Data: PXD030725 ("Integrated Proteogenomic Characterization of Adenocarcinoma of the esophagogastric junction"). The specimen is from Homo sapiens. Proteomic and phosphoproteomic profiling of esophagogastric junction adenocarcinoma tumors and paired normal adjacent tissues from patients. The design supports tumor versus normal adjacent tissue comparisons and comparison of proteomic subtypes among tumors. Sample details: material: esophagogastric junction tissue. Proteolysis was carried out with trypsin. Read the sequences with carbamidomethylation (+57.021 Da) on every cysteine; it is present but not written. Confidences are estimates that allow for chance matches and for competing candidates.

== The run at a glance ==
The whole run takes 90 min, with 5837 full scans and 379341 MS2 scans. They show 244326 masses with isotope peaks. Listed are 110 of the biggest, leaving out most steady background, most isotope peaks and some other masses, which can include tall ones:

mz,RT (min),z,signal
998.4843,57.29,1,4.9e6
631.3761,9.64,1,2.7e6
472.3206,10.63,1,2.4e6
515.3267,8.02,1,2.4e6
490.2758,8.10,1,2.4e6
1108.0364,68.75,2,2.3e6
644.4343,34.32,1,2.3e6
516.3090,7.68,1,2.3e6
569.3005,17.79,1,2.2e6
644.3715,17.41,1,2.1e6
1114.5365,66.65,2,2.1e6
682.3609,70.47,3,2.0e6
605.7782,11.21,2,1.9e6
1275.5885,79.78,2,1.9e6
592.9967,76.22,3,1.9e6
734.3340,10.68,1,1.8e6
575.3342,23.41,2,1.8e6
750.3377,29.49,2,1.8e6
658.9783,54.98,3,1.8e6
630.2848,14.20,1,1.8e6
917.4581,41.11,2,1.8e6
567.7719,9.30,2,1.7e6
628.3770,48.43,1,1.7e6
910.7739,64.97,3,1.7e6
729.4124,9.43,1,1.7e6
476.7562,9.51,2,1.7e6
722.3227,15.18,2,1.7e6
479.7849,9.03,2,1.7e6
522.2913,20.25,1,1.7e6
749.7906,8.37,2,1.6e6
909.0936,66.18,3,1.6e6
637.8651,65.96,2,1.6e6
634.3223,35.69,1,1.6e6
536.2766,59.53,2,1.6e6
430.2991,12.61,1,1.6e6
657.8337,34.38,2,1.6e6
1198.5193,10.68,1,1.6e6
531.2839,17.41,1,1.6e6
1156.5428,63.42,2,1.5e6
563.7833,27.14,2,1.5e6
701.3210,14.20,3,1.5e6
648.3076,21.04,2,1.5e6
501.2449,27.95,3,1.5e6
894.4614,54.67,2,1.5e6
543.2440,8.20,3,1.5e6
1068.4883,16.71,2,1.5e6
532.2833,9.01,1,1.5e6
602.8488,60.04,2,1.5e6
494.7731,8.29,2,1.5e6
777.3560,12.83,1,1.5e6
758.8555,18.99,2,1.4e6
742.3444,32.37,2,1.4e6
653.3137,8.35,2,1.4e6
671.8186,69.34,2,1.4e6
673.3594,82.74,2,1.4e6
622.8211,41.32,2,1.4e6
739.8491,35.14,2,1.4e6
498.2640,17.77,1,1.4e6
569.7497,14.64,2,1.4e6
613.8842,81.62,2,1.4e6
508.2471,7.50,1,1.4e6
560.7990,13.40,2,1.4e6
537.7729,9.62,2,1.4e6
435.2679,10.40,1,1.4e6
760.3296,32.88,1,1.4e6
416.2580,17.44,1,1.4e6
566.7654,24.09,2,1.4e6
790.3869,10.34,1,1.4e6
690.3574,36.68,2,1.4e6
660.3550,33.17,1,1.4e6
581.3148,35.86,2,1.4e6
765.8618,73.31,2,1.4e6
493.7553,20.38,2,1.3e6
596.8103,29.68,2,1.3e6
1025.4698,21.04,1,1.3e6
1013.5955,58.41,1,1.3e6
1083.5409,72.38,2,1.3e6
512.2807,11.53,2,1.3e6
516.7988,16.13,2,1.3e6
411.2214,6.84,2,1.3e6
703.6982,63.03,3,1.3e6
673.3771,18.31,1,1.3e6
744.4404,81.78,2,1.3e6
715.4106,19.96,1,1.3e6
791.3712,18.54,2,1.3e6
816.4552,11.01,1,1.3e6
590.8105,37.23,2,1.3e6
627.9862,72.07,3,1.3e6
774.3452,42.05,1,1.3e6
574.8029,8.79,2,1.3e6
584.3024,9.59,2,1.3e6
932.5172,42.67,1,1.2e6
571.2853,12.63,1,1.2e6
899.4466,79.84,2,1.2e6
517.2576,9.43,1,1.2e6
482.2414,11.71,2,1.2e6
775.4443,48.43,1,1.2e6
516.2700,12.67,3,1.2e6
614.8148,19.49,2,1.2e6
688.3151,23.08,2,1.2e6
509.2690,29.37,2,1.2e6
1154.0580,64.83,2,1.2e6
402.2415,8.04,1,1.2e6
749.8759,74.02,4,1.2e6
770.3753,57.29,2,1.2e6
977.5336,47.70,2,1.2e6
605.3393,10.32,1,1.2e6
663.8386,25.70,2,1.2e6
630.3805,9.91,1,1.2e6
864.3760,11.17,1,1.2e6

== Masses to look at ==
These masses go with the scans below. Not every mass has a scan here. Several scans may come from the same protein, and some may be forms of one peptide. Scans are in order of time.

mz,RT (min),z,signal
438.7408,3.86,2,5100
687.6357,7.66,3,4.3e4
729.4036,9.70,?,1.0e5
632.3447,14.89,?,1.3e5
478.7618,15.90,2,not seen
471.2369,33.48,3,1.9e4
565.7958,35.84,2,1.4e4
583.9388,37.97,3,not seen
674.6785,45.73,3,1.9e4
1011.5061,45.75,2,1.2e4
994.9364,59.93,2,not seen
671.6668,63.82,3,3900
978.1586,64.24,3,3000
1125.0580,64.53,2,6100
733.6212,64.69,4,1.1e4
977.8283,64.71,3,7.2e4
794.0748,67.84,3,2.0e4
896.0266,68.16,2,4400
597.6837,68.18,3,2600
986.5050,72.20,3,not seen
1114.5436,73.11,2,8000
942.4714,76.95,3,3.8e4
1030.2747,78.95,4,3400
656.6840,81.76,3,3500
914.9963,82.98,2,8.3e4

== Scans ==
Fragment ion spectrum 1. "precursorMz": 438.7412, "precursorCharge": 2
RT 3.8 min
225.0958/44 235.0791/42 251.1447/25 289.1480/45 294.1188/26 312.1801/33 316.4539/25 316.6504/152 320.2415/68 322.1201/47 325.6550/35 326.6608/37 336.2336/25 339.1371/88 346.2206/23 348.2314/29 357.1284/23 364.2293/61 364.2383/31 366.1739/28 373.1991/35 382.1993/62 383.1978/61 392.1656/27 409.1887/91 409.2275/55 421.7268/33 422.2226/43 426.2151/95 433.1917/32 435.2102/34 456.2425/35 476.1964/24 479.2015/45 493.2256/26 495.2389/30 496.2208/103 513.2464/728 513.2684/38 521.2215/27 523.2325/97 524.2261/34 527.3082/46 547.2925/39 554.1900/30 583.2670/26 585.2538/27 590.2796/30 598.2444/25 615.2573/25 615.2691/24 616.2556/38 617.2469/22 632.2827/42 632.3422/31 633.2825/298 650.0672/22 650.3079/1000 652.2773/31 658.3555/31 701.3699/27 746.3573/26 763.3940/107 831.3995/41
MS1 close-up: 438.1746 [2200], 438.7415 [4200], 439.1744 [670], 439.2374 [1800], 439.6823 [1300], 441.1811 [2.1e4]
Top candidate: LIHSNHR (99%)
From: Mitochondrial import inner membrane translocase subunit Tim10 B (TIMM10B, Q9Y5J6)
Annotated peaks: 225.0958: int. HS | 312.1801: y2 | 316.6504: y5-H2O^2 | 325.6550: y5^2 | 336.2336: a3 | 339.1371: int. HSN | 346.2206: b3-H2O | 364.2383: b3 | 373.1991: y6-H2O^2 | 382.1993: y6^2 | 409.1887: y3-NH3 | 426.2151: y3 | 476.1964: int. HSNH | 495.2389: y4-H2O | 496.2208: y4-NH3 | 513.2464: y4 | 547.2925: b5-H2O | 633.2825: y5-NH3 | 650.3079: y5 | 746.3573: y6-NH3 | 763.3940: y6

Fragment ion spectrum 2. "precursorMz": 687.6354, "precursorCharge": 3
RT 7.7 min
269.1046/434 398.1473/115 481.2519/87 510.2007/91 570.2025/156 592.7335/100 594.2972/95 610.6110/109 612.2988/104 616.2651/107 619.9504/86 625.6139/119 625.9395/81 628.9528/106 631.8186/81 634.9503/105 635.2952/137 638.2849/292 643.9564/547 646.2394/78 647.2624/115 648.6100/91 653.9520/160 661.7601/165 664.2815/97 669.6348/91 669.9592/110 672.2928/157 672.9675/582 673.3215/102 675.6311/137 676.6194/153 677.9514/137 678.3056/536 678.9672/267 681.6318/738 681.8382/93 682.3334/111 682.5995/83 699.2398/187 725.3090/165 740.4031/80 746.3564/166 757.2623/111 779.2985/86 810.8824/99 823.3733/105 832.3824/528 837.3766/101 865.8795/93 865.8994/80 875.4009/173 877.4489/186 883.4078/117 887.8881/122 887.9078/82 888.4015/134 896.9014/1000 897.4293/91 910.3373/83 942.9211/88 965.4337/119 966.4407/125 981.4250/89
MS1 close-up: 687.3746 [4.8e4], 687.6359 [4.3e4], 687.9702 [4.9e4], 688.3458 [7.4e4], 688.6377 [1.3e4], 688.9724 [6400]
Top candidate: unknown

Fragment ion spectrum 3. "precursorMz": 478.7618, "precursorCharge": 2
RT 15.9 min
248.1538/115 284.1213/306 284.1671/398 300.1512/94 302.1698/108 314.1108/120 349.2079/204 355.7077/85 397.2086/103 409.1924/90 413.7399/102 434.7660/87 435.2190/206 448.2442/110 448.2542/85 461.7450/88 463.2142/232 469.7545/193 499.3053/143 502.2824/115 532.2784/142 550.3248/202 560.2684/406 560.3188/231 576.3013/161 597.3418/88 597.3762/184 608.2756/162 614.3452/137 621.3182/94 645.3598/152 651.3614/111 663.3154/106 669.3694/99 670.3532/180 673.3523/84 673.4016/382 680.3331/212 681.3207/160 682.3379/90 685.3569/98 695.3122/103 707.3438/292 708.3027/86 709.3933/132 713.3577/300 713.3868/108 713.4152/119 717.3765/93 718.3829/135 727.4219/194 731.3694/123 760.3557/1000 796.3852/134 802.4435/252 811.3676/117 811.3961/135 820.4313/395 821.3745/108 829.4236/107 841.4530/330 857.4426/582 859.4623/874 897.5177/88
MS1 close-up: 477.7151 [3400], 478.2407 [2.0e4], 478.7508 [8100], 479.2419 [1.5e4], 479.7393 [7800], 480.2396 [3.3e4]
Top candidate: PGELYIHK (99%)
From: NAD(P) transhydrogenase, mitochondrial (NNT, Q13423)
Annotated peaks: 284.1213: b3 | 284.1671: y2 | 300.1512: int. GEL | 397.2086: b4 | 463.2142: int. GELY | 469.7545: precursor-H2O^2 | 560.2684: b5 | 560.3188: y4 | 645.3598: a6 | 673.3523: b6 | 673.4016: y5 | 802.4435: y6 | 841.4530: y7-H2O | 859.4623: y7

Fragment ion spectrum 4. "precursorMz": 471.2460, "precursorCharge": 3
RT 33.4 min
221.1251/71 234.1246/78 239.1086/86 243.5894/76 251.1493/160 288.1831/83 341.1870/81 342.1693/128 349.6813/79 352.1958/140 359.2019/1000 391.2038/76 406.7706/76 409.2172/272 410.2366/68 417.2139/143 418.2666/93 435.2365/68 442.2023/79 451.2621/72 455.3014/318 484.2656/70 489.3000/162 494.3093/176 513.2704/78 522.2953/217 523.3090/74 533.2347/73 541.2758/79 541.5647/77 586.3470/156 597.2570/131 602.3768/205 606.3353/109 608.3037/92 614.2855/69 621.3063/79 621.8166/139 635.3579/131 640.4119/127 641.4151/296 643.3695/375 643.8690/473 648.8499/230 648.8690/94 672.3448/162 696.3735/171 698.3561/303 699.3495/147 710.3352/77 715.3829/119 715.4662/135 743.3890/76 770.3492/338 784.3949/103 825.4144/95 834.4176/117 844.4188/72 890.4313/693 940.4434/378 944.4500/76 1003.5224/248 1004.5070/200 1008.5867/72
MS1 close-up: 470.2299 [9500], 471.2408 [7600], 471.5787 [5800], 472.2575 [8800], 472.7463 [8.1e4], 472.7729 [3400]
Top candidate: GITHIGYT(-18.01)DLPSR (50%); alternatively GITHIGYTD(-18.01)LPSR (35%); alternatively other (15%)
From: NAD(P) transhydrogenase, mitochondrial (NNT, Q13423)
Annotated peaks, taking the likeliest candidate: 341.1870: y3-H2O | 342.1693: y3-NH3 | 352.1958: int. ITH | 359.2019: y3 | 391.2038: b4-H2O | 409.2172: b4 | 417.2139: y7^2 | 494.3093: a5 | 522.2953: b5 | 621.3063: y11^2 | 825.4144: b8 | 890.4313: y8 | 940.4434: b9 | 1003.5224: y9

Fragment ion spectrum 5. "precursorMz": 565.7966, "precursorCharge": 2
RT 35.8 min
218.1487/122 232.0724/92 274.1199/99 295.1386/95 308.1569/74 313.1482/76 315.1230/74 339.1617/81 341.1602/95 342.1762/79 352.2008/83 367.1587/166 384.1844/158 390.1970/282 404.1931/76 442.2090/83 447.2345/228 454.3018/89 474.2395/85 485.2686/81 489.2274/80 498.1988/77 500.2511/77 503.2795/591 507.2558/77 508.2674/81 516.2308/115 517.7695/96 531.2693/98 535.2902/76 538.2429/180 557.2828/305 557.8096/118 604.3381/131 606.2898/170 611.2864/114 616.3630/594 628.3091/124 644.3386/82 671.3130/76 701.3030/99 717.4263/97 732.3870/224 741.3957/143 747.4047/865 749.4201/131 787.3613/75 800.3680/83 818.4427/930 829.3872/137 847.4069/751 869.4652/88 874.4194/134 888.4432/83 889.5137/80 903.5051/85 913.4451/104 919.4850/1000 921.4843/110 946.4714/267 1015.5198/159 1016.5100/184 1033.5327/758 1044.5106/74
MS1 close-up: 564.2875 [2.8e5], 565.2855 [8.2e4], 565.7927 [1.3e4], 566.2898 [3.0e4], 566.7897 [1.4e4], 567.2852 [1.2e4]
Top candidate: PNTAMLLGDAK (99%)
From: NAD(P) transhydrogenase, mitochondrial (NNT, Q13423)
Annotated peaks: 218.1487: y2 | 295.1386: b3-H2O | 313.1482: b3 | 367.1587: b4-NH3 | 384.1844: b4 | 390.1970: y4 | 485.2686: y5-H2O | 498.1988: b5-NH3 | 503.2795: y5 | 508.2674: y10-H2O^2 | 557.2828: precursor-NH3^2 | 611.2864: b6-NH3 | 616.3630: y6 | 628.3091: b6 | 741.3957: b7 | 747.4047: y7 | 818.4427: y8 | 913.4451: b9 | 919.4850: y9 | 1015.5198: y10-H2O | 1016.5100: y10-NH3 | 1033.5327: y10

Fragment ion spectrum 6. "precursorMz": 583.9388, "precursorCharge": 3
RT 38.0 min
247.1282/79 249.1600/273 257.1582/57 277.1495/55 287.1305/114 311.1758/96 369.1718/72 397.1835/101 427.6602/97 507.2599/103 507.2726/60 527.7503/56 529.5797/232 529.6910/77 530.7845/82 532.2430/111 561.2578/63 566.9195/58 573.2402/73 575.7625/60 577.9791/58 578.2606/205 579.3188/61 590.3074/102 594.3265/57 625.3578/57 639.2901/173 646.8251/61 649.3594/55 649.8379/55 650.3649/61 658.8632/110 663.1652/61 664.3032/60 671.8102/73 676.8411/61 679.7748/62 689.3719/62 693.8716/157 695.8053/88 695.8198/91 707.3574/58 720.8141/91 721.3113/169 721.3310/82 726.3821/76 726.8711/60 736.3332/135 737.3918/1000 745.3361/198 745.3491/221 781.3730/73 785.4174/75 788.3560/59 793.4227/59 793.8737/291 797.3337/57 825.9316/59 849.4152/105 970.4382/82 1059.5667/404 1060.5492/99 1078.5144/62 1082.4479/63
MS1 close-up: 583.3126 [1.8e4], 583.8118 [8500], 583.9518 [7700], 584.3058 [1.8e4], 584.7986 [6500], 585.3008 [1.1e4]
Top candidate: YPVHFHLCGDVDYK (99%)
From: Cell surface hyaluronidase CEMIP2 (CEMIP2, Q9UHN6)
Annotated peaks: 527.7503: b8^2 | 578.2606: precursor-NH3^3 | 639.2901: y5 | 695.8198: y11^2 | 720.8141: b12^2 | 736.3332: y12-H2O^2 | 745.3491: y12^2 | 781.3730: b6 | 793.8737: y13^2

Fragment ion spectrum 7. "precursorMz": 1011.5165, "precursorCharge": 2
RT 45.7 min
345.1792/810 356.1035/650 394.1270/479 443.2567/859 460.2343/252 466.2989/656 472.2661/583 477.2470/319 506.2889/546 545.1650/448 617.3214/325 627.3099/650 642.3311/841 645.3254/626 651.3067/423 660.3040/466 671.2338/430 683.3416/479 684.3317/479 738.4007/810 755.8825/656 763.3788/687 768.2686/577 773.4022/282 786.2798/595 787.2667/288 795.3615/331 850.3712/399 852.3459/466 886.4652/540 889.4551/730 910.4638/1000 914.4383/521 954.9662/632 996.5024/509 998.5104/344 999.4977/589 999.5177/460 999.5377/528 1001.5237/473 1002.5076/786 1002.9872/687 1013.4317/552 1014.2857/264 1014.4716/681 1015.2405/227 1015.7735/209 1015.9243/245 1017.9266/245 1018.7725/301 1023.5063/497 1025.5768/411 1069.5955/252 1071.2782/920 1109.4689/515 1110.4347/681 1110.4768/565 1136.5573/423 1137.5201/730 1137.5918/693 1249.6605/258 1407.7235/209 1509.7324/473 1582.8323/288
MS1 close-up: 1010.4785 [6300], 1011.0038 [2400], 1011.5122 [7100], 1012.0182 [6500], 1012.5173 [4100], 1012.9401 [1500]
Top candidate: LGELTMQLHPVADSSPAGAK (90%)
From: BPTF-associated chromatin complex component 1 (BACC1, Q8IXM2)
Annotated peaks: 443.2567: y5 | 617.3214: y7 | 627.3099: b6-H2O | 645.3254: b6 | 886.4652: b8 | 954.9662: y19^2 | 999.5177: y11 | 1002.5076: precursor-H2O^2 | 1002.9872: precursor-NH3^2 | 1023.5063: b9 | 1136.5573: y12 | 1249.6605: y13

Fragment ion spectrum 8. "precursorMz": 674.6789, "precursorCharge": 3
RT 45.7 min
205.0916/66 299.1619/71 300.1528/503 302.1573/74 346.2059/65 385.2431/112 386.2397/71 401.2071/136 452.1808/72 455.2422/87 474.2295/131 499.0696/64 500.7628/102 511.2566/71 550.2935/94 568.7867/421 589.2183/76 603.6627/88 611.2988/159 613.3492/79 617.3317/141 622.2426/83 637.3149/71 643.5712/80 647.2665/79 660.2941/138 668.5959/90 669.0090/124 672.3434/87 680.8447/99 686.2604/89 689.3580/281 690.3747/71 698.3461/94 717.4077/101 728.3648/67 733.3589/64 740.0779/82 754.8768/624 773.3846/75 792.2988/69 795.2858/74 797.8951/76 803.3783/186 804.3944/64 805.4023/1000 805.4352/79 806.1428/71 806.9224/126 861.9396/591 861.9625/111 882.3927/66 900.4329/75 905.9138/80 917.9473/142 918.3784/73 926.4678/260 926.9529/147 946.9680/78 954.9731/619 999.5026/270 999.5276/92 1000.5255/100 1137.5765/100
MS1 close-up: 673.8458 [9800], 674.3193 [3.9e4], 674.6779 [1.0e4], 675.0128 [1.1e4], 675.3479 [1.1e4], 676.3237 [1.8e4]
Same neutral mass as scan 7, in a different charge state and at about the same time. Recurring here: scan 7's y7, y11 and y19^2.
Top candidate: LGELTMQLHPVADSSPAGAK (99%)
From: BPTF-associated chromatin complex component 1 (BACC1, Q8IXM2)
Annotated peaks: 300.1528: b3 | 346.2059: y4 | 568.7867: y12^2 | 617.3317: y7 | 669.0090: precursor-NH3^3 | 680.8447: y14-NH3^2 | 689.3580: y14^2 | 754.8768: y15^2 | 773.3846: b7 | 803.3783: y9 | 805.4023: y16^2 | 861.9396: y17^2 | 917.9473: y18-NH3^2 | 926.4678: y18^2 | 954.9731: y19^2 | 999.5026: y11

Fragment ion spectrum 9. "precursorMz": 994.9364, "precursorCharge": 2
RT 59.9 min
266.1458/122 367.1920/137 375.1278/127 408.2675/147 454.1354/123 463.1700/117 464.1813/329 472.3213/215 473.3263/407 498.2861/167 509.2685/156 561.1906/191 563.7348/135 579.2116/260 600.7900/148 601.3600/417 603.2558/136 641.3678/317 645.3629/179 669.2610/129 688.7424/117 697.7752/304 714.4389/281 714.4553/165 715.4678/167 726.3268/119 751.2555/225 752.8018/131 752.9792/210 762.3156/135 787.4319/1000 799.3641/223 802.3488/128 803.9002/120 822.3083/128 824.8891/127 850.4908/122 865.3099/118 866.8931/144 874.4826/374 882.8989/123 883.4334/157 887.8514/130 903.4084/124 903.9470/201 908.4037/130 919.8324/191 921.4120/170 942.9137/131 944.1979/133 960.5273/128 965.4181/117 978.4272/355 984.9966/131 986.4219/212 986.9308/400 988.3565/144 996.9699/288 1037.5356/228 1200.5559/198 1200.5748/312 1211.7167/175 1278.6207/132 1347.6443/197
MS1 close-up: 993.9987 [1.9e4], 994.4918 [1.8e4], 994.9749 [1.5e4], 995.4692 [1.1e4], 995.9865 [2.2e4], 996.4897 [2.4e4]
Top candidate: SSSMADGDNSYCLEAIIR (99%)
From: Unconventional myosin-Vb (MYO5B, Q9ULV0)
Annotated peaks: 375.1278: b4-H2O | 464.1813: b5 | 472.3213: y4 | 561.1906: b6-H2O | 579.2116: b6 | 601.3600: y5 | 714.4553: y6 | 751.2555: b8 | 865.3099: b9 | 874.4826: y7 | 942.9137: y17-NH3^2 | 986.4219: precursor-NH3^2 | 986.9308: precursor-NH3^2 iso1 | 1037.5356: y8

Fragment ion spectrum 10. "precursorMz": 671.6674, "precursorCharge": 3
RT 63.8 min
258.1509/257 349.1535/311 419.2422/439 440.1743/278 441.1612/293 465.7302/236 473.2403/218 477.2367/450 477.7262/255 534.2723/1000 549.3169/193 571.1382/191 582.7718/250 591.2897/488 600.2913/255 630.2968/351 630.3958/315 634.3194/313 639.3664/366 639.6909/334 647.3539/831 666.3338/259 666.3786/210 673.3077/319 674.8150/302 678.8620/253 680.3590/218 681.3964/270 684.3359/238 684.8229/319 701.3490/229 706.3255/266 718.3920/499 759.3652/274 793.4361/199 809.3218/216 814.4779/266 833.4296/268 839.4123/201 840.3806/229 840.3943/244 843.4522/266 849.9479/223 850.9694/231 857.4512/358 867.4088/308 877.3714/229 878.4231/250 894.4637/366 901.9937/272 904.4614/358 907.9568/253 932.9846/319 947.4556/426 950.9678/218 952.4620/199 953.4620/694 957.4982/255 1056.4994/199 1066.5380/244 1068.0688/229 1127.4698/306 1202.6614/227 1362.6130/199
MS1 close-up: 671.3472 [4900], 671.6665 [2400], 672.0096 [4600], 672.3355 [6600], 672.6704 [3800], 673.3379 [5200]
Top candidate: ISGTHTEINLDNAIDMIR (99%)
From: NAD(P) transhydrogenase, mitochondrial (NNT, Q13423)
Annotated peaks: 419.2422: y3 | 465.7302: y8-NH3^2 | 473.2403: int. IDMI | 477.2367: b9^2 | 534.2723: y4 | 582.7718: b11-NH3^2 | 591.2897: b11^2 | 647.3539: y5 | 674.8150: b13-H2O^2 | 701.3490: y6-NH3 | 718.3920: y6 | 759.3652: y13^2 | 839.4123: b8 | 878.4231: y15^2 | 947.4556: y8 | 953.4620: b9 | 1066.5380: b10

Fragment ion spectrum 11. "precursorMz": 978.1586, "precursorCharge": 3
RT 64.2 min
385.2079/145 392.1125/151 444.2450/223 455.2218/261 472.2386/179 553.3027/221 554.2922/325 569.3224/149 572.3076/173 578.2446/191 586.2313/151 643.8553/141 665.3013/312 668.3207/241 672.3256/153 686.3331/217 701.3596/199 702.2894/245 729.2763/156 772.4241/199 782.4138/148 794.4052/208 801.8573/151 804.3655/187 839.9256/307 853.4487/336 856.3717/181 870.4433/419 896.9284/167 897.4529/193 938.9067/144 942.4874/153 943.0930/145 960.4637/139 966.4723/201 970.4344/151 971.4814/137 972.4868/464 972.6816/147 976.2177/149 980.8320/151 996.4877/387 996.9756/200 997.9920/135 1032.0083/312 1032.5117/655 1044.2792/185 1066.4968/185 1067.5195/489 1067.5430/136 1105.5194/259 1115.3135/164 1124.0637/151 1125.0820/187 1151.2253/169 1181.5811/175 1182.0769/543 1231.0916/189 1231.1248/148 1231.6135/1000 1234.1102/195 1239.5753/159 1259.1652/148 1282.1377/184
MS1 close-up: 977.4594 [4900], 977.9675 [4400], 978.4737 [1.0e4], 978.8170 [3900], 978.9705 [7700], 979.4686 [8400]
Top candidate: no reliable match

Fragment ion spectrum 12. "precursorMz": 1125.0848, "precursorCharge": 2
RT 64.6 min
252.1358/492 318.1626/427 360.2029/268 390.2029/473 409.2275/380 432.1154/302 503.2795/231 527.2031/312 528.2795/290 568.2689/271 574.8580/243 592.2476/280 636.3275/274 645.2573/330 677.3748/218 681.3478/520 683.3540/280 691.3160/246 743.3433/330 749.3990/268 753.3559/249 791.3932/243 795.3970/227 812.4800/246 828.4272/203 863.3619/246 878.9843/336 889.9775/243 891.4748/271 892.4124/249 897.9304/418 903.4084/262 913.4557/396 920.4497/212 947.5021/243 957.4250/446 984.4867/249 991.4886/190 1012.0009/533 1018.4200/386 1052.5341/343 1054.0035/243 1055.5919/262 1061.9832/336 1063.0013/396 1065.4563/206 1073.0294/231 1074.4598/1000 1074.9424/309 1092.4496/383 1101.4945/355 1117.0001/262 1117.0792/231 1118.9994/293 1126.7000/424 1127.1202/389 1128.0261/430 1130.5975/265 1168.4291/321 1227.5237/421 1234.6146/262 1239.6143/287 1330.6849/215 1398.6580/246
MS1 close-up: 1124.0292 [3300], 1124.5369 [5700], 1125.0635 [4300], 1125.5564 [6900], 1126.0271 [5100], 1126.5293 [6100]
Top candidate: AAVDNPIFYKPNTAMLLGDAK (75%); alternatively other (25%)
From: NAD(P) transhydrogenase, mitochondrial (NNT, Q13423), if the peptide is right
Annotated peaks: 390.2029: y4 | 503.2795: y5 | 568.2689: b6 | 681.3478: b7 | 828.4272: b8 | 889.9775: y16^2 | 991.4886: b9 | 1130.5975: y11 | 1330.6849: b12

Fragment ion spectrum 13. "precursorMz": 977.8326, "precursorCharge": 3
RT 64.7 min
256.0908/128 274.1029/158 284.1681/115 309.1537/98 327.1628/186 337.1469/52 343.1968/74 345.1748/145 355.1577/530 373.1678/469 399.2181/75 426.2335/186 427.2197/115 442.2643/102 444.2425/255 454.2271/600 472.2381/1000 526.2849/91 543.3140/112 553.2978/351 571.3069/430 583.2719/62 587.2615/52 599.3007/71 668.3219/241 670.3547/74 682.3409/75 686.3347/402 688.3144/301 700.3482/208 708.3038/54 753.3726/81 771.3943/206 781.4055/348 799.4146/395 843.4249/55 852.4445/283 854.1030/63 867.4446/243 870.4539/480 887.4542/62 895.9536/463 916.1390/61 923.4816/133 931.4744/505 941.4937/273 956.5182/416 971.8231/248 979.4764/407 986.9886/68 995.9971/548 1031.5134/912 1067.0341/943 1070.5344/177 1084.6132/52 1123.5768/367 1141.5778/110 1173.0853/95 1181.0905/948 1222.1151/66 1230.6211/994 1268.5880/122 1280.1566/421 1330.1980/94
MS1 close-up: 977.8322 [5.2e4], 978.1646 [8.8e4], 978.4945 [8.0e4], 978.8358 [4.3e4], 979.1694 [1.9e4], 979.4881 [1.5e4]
Top candidate: EGSVVVDLAAEAGGNFETTKPGELYIHK (99%)
From: NAD(P) transhydrogenase, mitochondrial (NNT, Q13423)
Annotated peaks: 256.0908: b3-H2O | 274.1029: b3 | 284.1681: y2 | 343.1968: int. GSVV | 345.1748: a4 | 355.1577: b4-H2O | 373.1678: b4 | 444.2425: a5 | 454.2271: b5-H2O | 472.2381: b5 | 543.3140: a6 | 553.2978: b6-H2O | 571.3069: b6 | 668.3219: b7-H2O | 686.3347: b7 | 781.4055: b8-H2O | 799.4146: b8 | 852.4445: b9-H2O | 867.4446: y15^2 | 870.4539: b9 | 895.9536: y16^2 | 923.4816: b10-H2O | 931.4744: y17^2 | 941.4937: b10 | 956.5182: y8 | 971.8231: precursor-H2O^3 | 979.4764: b20-H2O^2 | 986.9886: y18-H2O^2 | 995.9971: y18^2 | 1031.5134: y19^2 | 1067.0341: y20^2 | 1070.5344: b11 | 1084.6132: y9 | 1123.5768: y21^2 | 1141.5778: b12 | 1181.0905: y22^2 | 1222.1151: y23-NH3^2 | 1230.6211: y23^2 | 1280.1566: y24^2

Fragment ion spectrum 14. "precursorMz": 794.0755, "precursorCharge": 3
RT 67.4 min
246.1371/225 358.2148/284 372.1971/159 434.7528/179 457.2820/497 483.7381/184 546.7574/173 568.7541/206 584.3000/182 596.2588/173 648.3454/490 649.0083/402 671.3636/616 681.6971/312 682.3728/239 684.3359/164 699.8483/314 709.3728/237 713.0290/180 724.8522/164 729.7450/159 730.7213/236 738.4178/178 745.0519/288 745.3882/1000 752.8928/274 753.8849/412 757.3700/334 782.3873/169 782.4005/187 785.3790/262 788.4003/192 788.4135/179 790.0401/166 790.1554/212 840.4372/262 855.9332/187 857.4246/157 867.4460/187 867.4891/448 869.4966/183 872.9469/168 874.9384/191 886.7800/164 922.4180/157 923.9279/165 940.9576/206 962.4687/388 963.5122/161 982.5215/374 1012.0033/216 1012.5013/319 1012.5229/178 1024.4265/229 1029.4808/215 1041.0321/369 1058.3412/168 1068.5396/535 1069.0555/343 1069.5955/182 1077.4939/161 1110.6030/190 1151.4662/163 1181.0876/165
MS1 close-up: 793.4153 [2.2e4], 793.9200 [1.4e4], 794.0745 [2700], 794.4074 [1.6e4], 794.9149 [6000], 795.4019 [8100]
Top candidate: FPLVADLFHDDKDPVPATTPGK (90%)
From: Unconventional myosin-Vb (MYO5B, Q9ULV0)
Annotated peaks: 358.2148: b3 | 457.2820: b4 | 671.3636: y7 | 699.8483: b12^2 | 738.4178: b7-H2O | 745.0519: y21^3 | 757.3700: b13^2 | 788.4003: precursor-NH3^3 | 867.4891: y9 | 962.4687: y18^2 | 982.5215: y10 | 1012.0033: y19^2 | 1012.5013: y19^2 iso1 | 1068.5396: y20^2 | 1110.6030: y11

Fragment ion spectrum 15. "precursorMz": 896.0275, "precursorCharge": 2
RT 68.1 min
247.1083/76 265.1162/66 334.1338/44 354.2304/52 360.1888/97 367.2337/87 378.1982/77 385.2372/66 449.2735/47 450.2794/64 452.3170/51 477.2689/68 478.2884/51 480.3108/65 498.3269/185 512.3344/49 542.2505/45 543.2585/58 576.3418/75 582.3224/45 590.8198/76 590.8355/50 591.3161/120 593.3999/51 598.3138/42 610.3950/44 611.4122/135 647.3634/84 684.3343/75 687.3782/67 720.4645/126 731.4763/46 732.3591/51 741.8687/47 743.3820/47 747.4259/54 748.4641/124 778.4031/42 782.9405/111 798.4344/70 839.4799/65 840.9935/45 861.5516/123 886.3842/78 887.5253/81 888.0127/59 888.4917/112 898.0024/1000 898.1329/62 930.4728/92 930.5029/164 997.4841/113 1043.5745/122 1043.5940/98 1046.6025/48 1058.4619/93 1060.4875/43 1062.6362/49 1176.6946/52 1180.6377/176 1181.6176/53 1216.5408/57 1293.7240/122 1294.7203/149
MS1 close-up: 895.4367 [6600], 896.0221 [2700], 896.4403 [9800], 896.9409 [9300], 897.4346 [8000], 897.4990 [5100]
Top candidate: IIASILHLGSVAIQAER (99%)
From: Unconventional myosin-Vb (MYO5B, Q9ULV0)
Annotated peaks: 367.2337: b4-H2O | 385.2372: b4 | 480.3108: b5-H2O | 498.3269: b5 | 582.3224: y11-NH3^2 | 590.8198: y11^2 | 593.3999: b6-H2O | 611.4122: b6 | 647.3634: y12^2 | 687.3782: y6 | 747.4259: y14^2 | 748.4641: b7 | 782.9405: y15^2 | 839.4799: y16^2 | 861.5516: b8 | 887.5253: precursor-NH3^2 | 930.5029: y9 | 1043.5940: y10 | 1180.6377: y11 | 1293.7240: y12 | 1294.7203: y12 iso1

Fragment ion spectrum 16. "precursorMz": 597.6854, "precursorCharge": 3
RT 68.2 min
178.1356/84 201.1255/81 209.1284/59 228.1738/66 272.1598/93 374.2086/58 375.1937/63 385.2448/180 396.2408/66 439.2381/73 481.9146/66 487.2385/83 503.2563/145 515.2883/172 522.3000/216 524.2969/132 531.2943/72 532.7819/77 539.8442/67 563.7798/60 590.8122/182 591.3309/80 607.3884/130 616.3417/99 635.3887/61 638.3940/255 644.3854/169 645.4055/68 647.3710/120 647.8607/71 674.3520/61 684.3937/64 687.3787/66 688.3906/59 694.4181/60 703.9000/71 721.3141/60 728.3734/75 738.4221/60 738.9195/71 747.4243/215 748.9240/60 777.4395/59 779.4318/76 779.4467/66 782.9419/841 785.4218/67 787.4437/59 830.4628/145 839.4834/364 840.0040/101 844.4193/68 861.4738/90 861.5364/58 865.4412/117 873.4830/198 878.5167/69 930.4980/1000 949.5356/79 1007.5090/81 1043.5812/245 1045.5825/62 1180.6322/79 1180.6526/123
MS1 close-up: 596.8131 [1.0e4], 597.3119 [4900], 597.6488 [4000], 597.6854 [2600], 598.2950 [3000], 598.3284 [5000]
Same neutral mass as scan 15, in a different charge state and at about the same time. The peaks in common include scan 15's y6, y9, y10, y11, y12^2, y14^2, y15^2 and y16^2.
Top candidate: IIASILHLGSVAIQAER (99%)
From: Unconventional myosin-Vb (MYO5B, Q9ULV0)
Annotated peaks: 272.1598: int. IAS | 375.1937: y3 | 385.2448: b4 | 503.2563: y4 | 522.3000: y10^2 | 616.3417: y5 | 647.3710: y12^2 | 687.3787: y6 | 703.9000: y13^2 | 738.4221: y14-H2O^2 | 738.9195: y14-NH3^2 | 747.4243: y14^2 | 782.9419: y15^2 | 839.4834: y16^2 | 873.4830: y8 | 930.4980: y9 | 1043.5812: y10 | 1180.6526: y11

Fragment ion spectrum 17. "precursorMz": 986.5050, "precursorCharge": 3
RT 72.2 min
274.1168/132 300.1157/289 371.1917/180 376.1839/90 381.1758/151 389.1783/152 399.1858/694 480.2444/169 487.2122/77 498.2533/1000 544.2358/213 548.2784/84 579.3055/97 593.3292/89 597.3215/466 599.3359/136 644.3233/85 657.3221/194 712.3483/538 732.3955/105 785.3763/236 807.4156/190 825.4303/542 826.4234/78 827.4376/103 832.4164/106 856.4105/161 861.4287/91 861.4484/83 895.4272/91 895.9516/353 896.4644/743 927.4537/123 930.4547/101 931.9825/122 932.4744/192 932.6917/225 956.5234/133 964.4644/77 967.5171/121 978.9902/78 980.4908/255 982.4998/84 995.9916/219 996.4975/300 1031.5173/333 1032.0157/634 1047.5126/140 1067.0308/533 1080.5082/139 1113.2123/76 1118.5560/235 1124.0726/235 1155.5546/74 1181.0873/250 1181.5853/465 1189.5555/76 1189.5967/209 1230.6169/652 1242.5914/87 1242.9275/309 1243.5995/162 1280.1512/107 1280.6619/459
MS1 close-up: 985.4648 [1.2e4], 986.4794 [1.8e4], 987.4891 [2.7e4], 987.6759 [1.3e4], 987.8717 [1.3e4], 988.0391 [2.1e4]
Top candidate: (+26.02)-EGSVVVDLAAEAGGNFETTKPGELYIHK (40%); alternatively other (60%)
From: NAD(P) transhydrogenase, mitochondrial (NNT, Q13423), if the peptide is right
Annotated peaks: 300.1157: b3 | 371.1917: a4 | 381.1758: b4-H2O | 399.1858: b4 | 480.2444: b5-H2O | 498.2533: b5 | 579.3055: b6-H2O | 593.3292: y10^2 | 597.3215: b6 | 712.3483: b7 | 807.4156: b8-H2O | 825.4303: b8 | 895.9516: y16^2 | 896.4644: b9 | 956.5234: y8 | 980.4908: precursor-H2O^3 | 995.9916: y18^2 | 996.4975: y18^2 iso1 | 1031.5173: y19^2 | 1032.0157: y19^2 iso1 | 1067.0308: y20^2 | 1181.0873: y22^2 | 1181.5853: y22^2 iso1 | 1230.6169: y23^2 | 1280.1512: y24^2

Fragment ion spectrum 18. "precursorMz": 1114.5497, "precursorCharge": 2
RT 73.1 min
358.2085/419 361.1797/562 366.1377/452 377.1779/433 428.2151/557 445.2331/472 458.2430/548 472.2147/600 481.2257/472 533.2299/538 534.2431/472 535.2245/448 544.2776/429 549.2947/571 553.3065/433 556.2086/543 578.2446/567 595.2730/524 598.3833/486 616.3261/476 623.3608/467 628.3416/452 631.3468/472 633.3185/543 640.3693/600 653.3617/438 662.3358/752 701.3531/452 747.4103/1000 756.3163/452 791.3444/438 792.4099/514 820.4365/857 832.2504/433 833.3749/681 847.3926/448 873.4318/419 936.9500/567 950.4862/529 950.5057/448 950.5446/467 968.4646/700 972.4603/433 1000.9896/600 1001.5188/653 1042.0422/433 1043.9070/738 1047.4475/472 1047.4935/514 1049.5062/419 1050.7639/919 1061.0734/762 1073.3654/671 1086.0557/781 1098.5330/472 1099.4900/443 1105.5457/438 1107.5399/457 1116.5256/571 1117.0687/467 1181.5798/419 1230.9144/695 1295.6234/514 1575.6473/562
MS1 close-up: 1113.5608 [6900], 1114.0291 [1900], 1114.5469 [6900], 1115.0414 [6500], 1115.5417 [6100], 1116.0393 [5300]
Top candidate: SLGVGYAAVDNPIFYKPNTAM (35%); alternatively IFTYRDQNTGWIGELGAMR (15%); alternatively other (50%)
From: NAD(P) transhydrogenase, mitochondrial (NNT, Q13423), if the peptide is right
Annotated peaks, taking the likeliest candidate: 533.2299: y5 | 701.3531: b8-H2O | 1047.4935: b11 | 1105.5457: precursor-H2O^2 | 1181.5798: y10 | 1295.6234: y11

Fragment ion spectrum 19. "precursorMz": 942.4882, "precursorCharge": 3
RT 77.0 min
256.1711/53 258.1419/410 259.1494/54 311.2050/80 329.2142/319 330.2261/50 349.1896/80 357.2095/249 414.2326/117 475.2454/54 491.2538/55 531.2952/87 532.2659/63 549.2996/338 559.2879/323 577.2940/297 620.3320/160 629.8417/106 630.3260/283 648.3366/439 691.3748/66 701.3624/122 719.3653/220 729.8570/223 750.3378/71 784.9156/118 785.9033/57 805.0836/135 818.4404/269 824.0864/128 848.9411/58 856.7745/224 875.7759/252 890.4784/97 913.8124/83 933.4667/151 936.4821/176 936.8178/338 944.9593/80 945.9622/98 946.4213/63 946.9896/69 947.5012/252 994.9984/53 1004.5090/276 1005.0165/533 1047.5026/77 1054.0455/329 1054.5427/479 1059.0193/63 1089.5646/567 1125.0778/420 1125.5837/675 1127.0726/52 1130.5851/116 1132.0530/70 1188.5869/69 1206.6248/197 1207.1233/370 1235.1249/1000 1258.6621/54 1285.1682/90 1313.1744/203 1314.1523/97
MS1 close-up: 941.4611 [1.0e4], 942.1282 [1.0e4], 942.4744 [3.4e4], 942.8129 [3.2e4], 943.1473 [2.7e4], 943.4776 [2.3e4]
Top candidate: SLGVGYAAVDNPIFYKPNTAMLLGDAK (99%)
From: NAD(P) transhydrogenase, mitochondrial (NNT, Q13423)
Annotated peaks: 258.1419: b3 | 357.2095: b4 | 414.2326: b5 | 549.2996: a6 | 559.2879: b6-H2O | 577.2940: b6 | 629.8417: y12^2 | 630.3260: b7-H2O | 648.3366: b7 | 691.3748: a8 | 701.3624: b8-H2O | 719.3653: b8 | 784.9156: y14^2 | 818.4404: b9 | 856.7745: y24^3 | 875.7759: y25^3 | 933.4667: b10 | 936.4821: precursor-H2O^3 | 936.8178: precursor-NH3^3 | 946.9896: y17^2 | 1004.5090: b19^2 | 1005.0165: b19^2 iso1 | 1047.5026: b11 | 1054.0455: y19^2 | 1054.5427: y19^2 iso1 | 1089.5646: y20^2 | 1125.0778: y21^2 | 1125.5837: y21^2 iso1 | 1130.5851: y11 | 1206.6248: y22^2 | 1207.1233: y22^2 iso1 | 1235.1249: y23^2 | 1258.6621: y12 | 1313.1744: y25^2

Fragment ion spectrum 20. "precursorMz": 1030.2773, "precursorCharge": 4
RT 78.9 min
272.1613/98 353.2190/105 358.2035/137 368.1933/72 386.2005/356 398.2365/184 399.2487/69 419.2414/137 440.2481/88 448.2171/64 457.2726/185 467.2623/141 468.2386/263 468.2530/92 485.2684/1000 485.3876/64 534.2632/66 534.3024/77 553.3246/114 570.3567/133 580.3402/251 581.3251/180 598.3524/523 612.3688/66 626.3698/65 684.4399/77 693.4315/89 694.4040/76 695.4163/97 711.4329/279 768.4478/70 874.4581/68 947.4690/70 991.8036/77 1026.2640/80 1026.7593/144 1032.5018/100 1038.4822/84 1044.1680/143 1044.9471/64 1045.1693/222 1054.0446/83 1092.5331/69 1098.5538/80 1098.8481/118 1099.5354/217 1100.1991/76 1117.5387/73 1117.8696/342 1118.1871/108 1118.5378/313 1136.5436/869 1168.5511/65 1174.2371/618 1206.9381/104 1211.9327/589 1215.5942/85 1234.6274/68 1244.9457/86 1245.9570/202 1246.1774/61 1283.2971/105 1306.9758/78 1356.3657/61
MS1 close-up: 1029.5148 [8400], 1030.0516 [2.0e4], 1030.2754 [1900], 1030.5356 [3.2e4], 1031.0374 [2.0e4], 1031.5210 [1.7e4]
Compared with scan 10, this peptide measures about 2105.10 Da heavier. The peaks in common include scan 10's y3, y4 and y8.
Top candidate: SLANVILGGYGTTSTAGGKPMEISGTHTEINLDNAIDMIR (90%)
From: NAD(P) transhydrogenase, mitochondrial (NNT, Q13423)
Annotated peaks: 272.1613: b3 | 358.2035: a4 | 368.1933: b4-H2O | 386.2005: b4 | 398.2365: int. LANV | 419.2414: y3 | 457.2726: a5 | 467.2623: b5-H2O | 468.2386: b5-NH3 | 485.2684: b5 | 534.2632: y4 | 570.3567: a6 | 580.3402: b6-H2O | 581.3251: b6-NH3 | 598.3524: b6 | 693.4315: b7-H2O | 694.4040: b7-NH3 | 711.4329: b7 | 768.4478: b8 | 947.4690: y8 | 1044.1680: y30^3 | 1117.5387: y32^3 | 1136.5436: y33^3 | 1174.2371: y34^3 | 1211.9327: y35^3 | 1244.9457: y36^3

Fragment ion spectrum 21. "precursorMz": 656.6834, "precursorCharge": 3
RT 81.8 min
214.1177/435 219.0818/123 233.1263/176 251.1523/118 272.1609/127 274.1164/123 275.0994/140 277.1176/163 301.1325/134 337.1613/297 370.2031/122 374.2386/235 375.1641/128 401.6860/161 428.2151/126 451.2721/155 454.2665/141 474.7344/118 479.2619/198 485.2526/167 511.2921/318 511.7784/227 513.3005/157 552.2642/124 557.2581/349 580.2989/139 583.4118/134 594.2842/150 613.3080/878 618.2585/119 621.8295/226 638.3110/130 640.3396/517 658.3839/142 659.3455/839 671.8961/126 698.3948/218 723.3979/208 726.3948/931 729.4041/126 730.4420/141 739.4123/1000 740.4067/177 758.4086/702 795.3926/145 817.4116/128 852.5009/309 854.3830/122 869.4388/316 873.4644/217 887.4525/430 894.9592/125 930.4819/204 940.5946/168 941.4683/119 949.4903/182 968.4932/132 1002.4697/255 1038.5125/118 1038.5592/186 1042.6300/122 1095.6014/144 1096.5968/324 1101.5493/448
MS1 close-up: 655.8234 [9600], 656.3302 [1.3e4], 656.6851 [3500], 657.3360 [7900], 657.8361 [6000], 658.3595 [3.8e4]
Top candidate: HIYAQLFGWIVEHINK (99%)
From: Unconventional myosin-Vb (MYO5B, Q9ULV0)
Annotated peaks: 251.1523: b2 | 370.2031: y6^2 | 374.2386: y3 | 479.2619: int. IVEH | 485.2526: b4 | 511.2921: y4 | 613.3080: b5 | 621.8295: y10^2 | 640.3396: y5 | 698.3948: a6 | 726.3948: b6 | 739.4123: y6 | 852.5009: y7 | 873.4644: b7 | 930.4819: b8 | 1038.5592: y8 | 1095.6014: y9

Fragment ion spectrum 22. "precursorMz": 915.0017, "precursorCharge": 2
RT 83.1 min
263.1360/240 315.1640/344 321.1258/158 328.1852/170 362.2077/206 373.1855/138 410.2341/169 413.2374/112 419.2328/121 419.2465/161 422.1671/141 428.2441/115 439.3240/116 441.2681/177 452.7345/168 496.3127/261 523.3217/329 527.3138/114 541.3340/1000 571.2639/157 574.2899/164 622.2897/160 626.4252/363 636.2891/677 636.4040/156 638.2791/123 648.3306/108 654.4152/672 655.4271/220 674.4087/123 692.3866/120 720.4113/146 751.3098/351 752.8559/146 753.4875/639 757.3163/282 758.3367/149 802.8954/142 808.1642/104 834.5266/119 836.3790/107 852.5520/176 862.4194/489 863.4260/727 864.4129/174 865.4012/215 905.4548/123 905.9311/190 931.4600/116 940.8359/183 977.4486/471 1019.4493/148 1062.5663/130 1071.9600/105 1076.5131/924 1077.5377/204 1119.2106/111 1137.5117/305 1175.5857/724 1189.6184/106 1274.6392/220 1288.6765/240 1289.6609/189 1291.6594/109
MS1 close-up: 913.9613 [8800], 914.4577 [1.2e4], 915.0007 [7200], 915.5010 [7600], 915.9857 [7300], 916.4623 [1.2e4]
Top candidate: SAGVLLLVVDPCSVPFR (99%)
From: Cell surface hyaluronidase CEMIP2 (CEMIP2, Q9UHN6)
Annotated peaks: 315.1640: b4 | 410.2341: b5-H2O | 419.2465: y3 | 428.2441: b5 | 439.3240: int. VLLL | 523.3217: b6-H2O | 541.3340: b6 | 626.4252: a7 | 636.4040: b7-H2O | 654.4152: b7 | 753.4875: b8 | 852.5520: b9 | 862.4194: y7 | 977.4486: y8 | 1076.5131: y9 | 1175.5857: y10 | 1288.6765: y11

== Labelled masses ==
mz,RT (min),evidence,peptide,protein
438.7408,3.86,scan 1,LIHSNHR,TIMM10B
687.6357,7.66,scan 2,unlabelled,-
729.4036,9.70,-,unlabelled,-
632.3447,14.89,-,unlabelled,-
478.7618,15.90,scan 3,PGELYIHK,NNT
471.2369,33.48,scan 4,GITHIGYT(-18.01)DLPSR (site uncertain),NNT
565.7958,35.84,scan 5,PNTAMLLGDAK,NNT
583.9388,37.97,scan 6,YPVHFHLCGDVDYK,CEMIP2
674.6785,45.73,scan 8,LGELTMQLHPVADSSPAGAK,BACC1
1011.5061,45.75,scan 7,LGELTMQLHPVADSSPAGAK,BACC1
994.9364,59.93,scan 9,SSSMADGDNSYCLEAIIR,MYO5B
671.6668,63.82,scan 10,ISGTHTEINLDNAIDMIR,NNT
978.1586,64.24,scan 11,unlabelled,-
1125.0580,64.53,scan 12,AAVDNPIFYKPNTAMLLGDAK (uncertain),"NNT, if the peptide is right"
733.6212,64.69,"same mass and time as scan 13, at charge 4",EGSVVVDLAAEAGGNFETTKPGELYIHK,NNT
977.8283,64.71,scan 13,EGSVVVDLAAEAGGNFETTKPGELYIHK,NNT
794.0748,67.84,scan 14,FPLVADLFHDDKDPVPATTPGK,MYO5B
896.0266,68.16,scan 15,IIASILHLGSVAIQAER,MYO5B
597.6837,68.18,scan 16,IIASILHLGSVAIQAER,MYO5B
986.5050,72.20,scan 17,(+26.02)-EGSVVVDLAAEAGGNFETTKPGELYIHK (only a guess),"NNT, if the peptide is right"
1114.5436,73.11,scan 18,SLGVGYAAVDNPIFYKPNTAM (only a guess),"NNT, if the peptide is right"
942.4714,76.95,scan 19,SLGVGYAAVDNPIFYKPNTAMLLGDAK,NNT
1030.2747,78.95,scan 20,SLANVILGGYGTTSTAGGKPMEISGTHTEINLDNAIDMIR,NNT
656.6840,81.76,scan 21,HIYAQLFGWIVEHINK,MYO5B
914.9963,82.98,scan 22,SAGVLLLVVDPCSVPFR,CEMIP2

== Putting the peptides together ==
- Scans 3, 4, 5, 10, 13, 19 and 20: 7 peptides of NAD(P) transhydrogenase, mitochondrial (NNT, Q13423). These scans cover residues 339-379, 883-922 and 1044-1070 of its 1086 residues. Scans 12, 17 and 18 may belong here too.
- Scans 6 and 22: 2 peptides of Cell surface hyaluronidase CEMIP2 (CEMIP2, Q9UHN6). These scans cover residues 547-560 and 1242-1258 of its 1383 residues.
- Scans 9, 14, 15, 16 and 21: 4 peptides of Unconventional myosin-Vb (MYO5B, Q9ULV0). These scans cover residues 328-344, 407-422, 585-606 and 1642-1659 of its 1848 residues.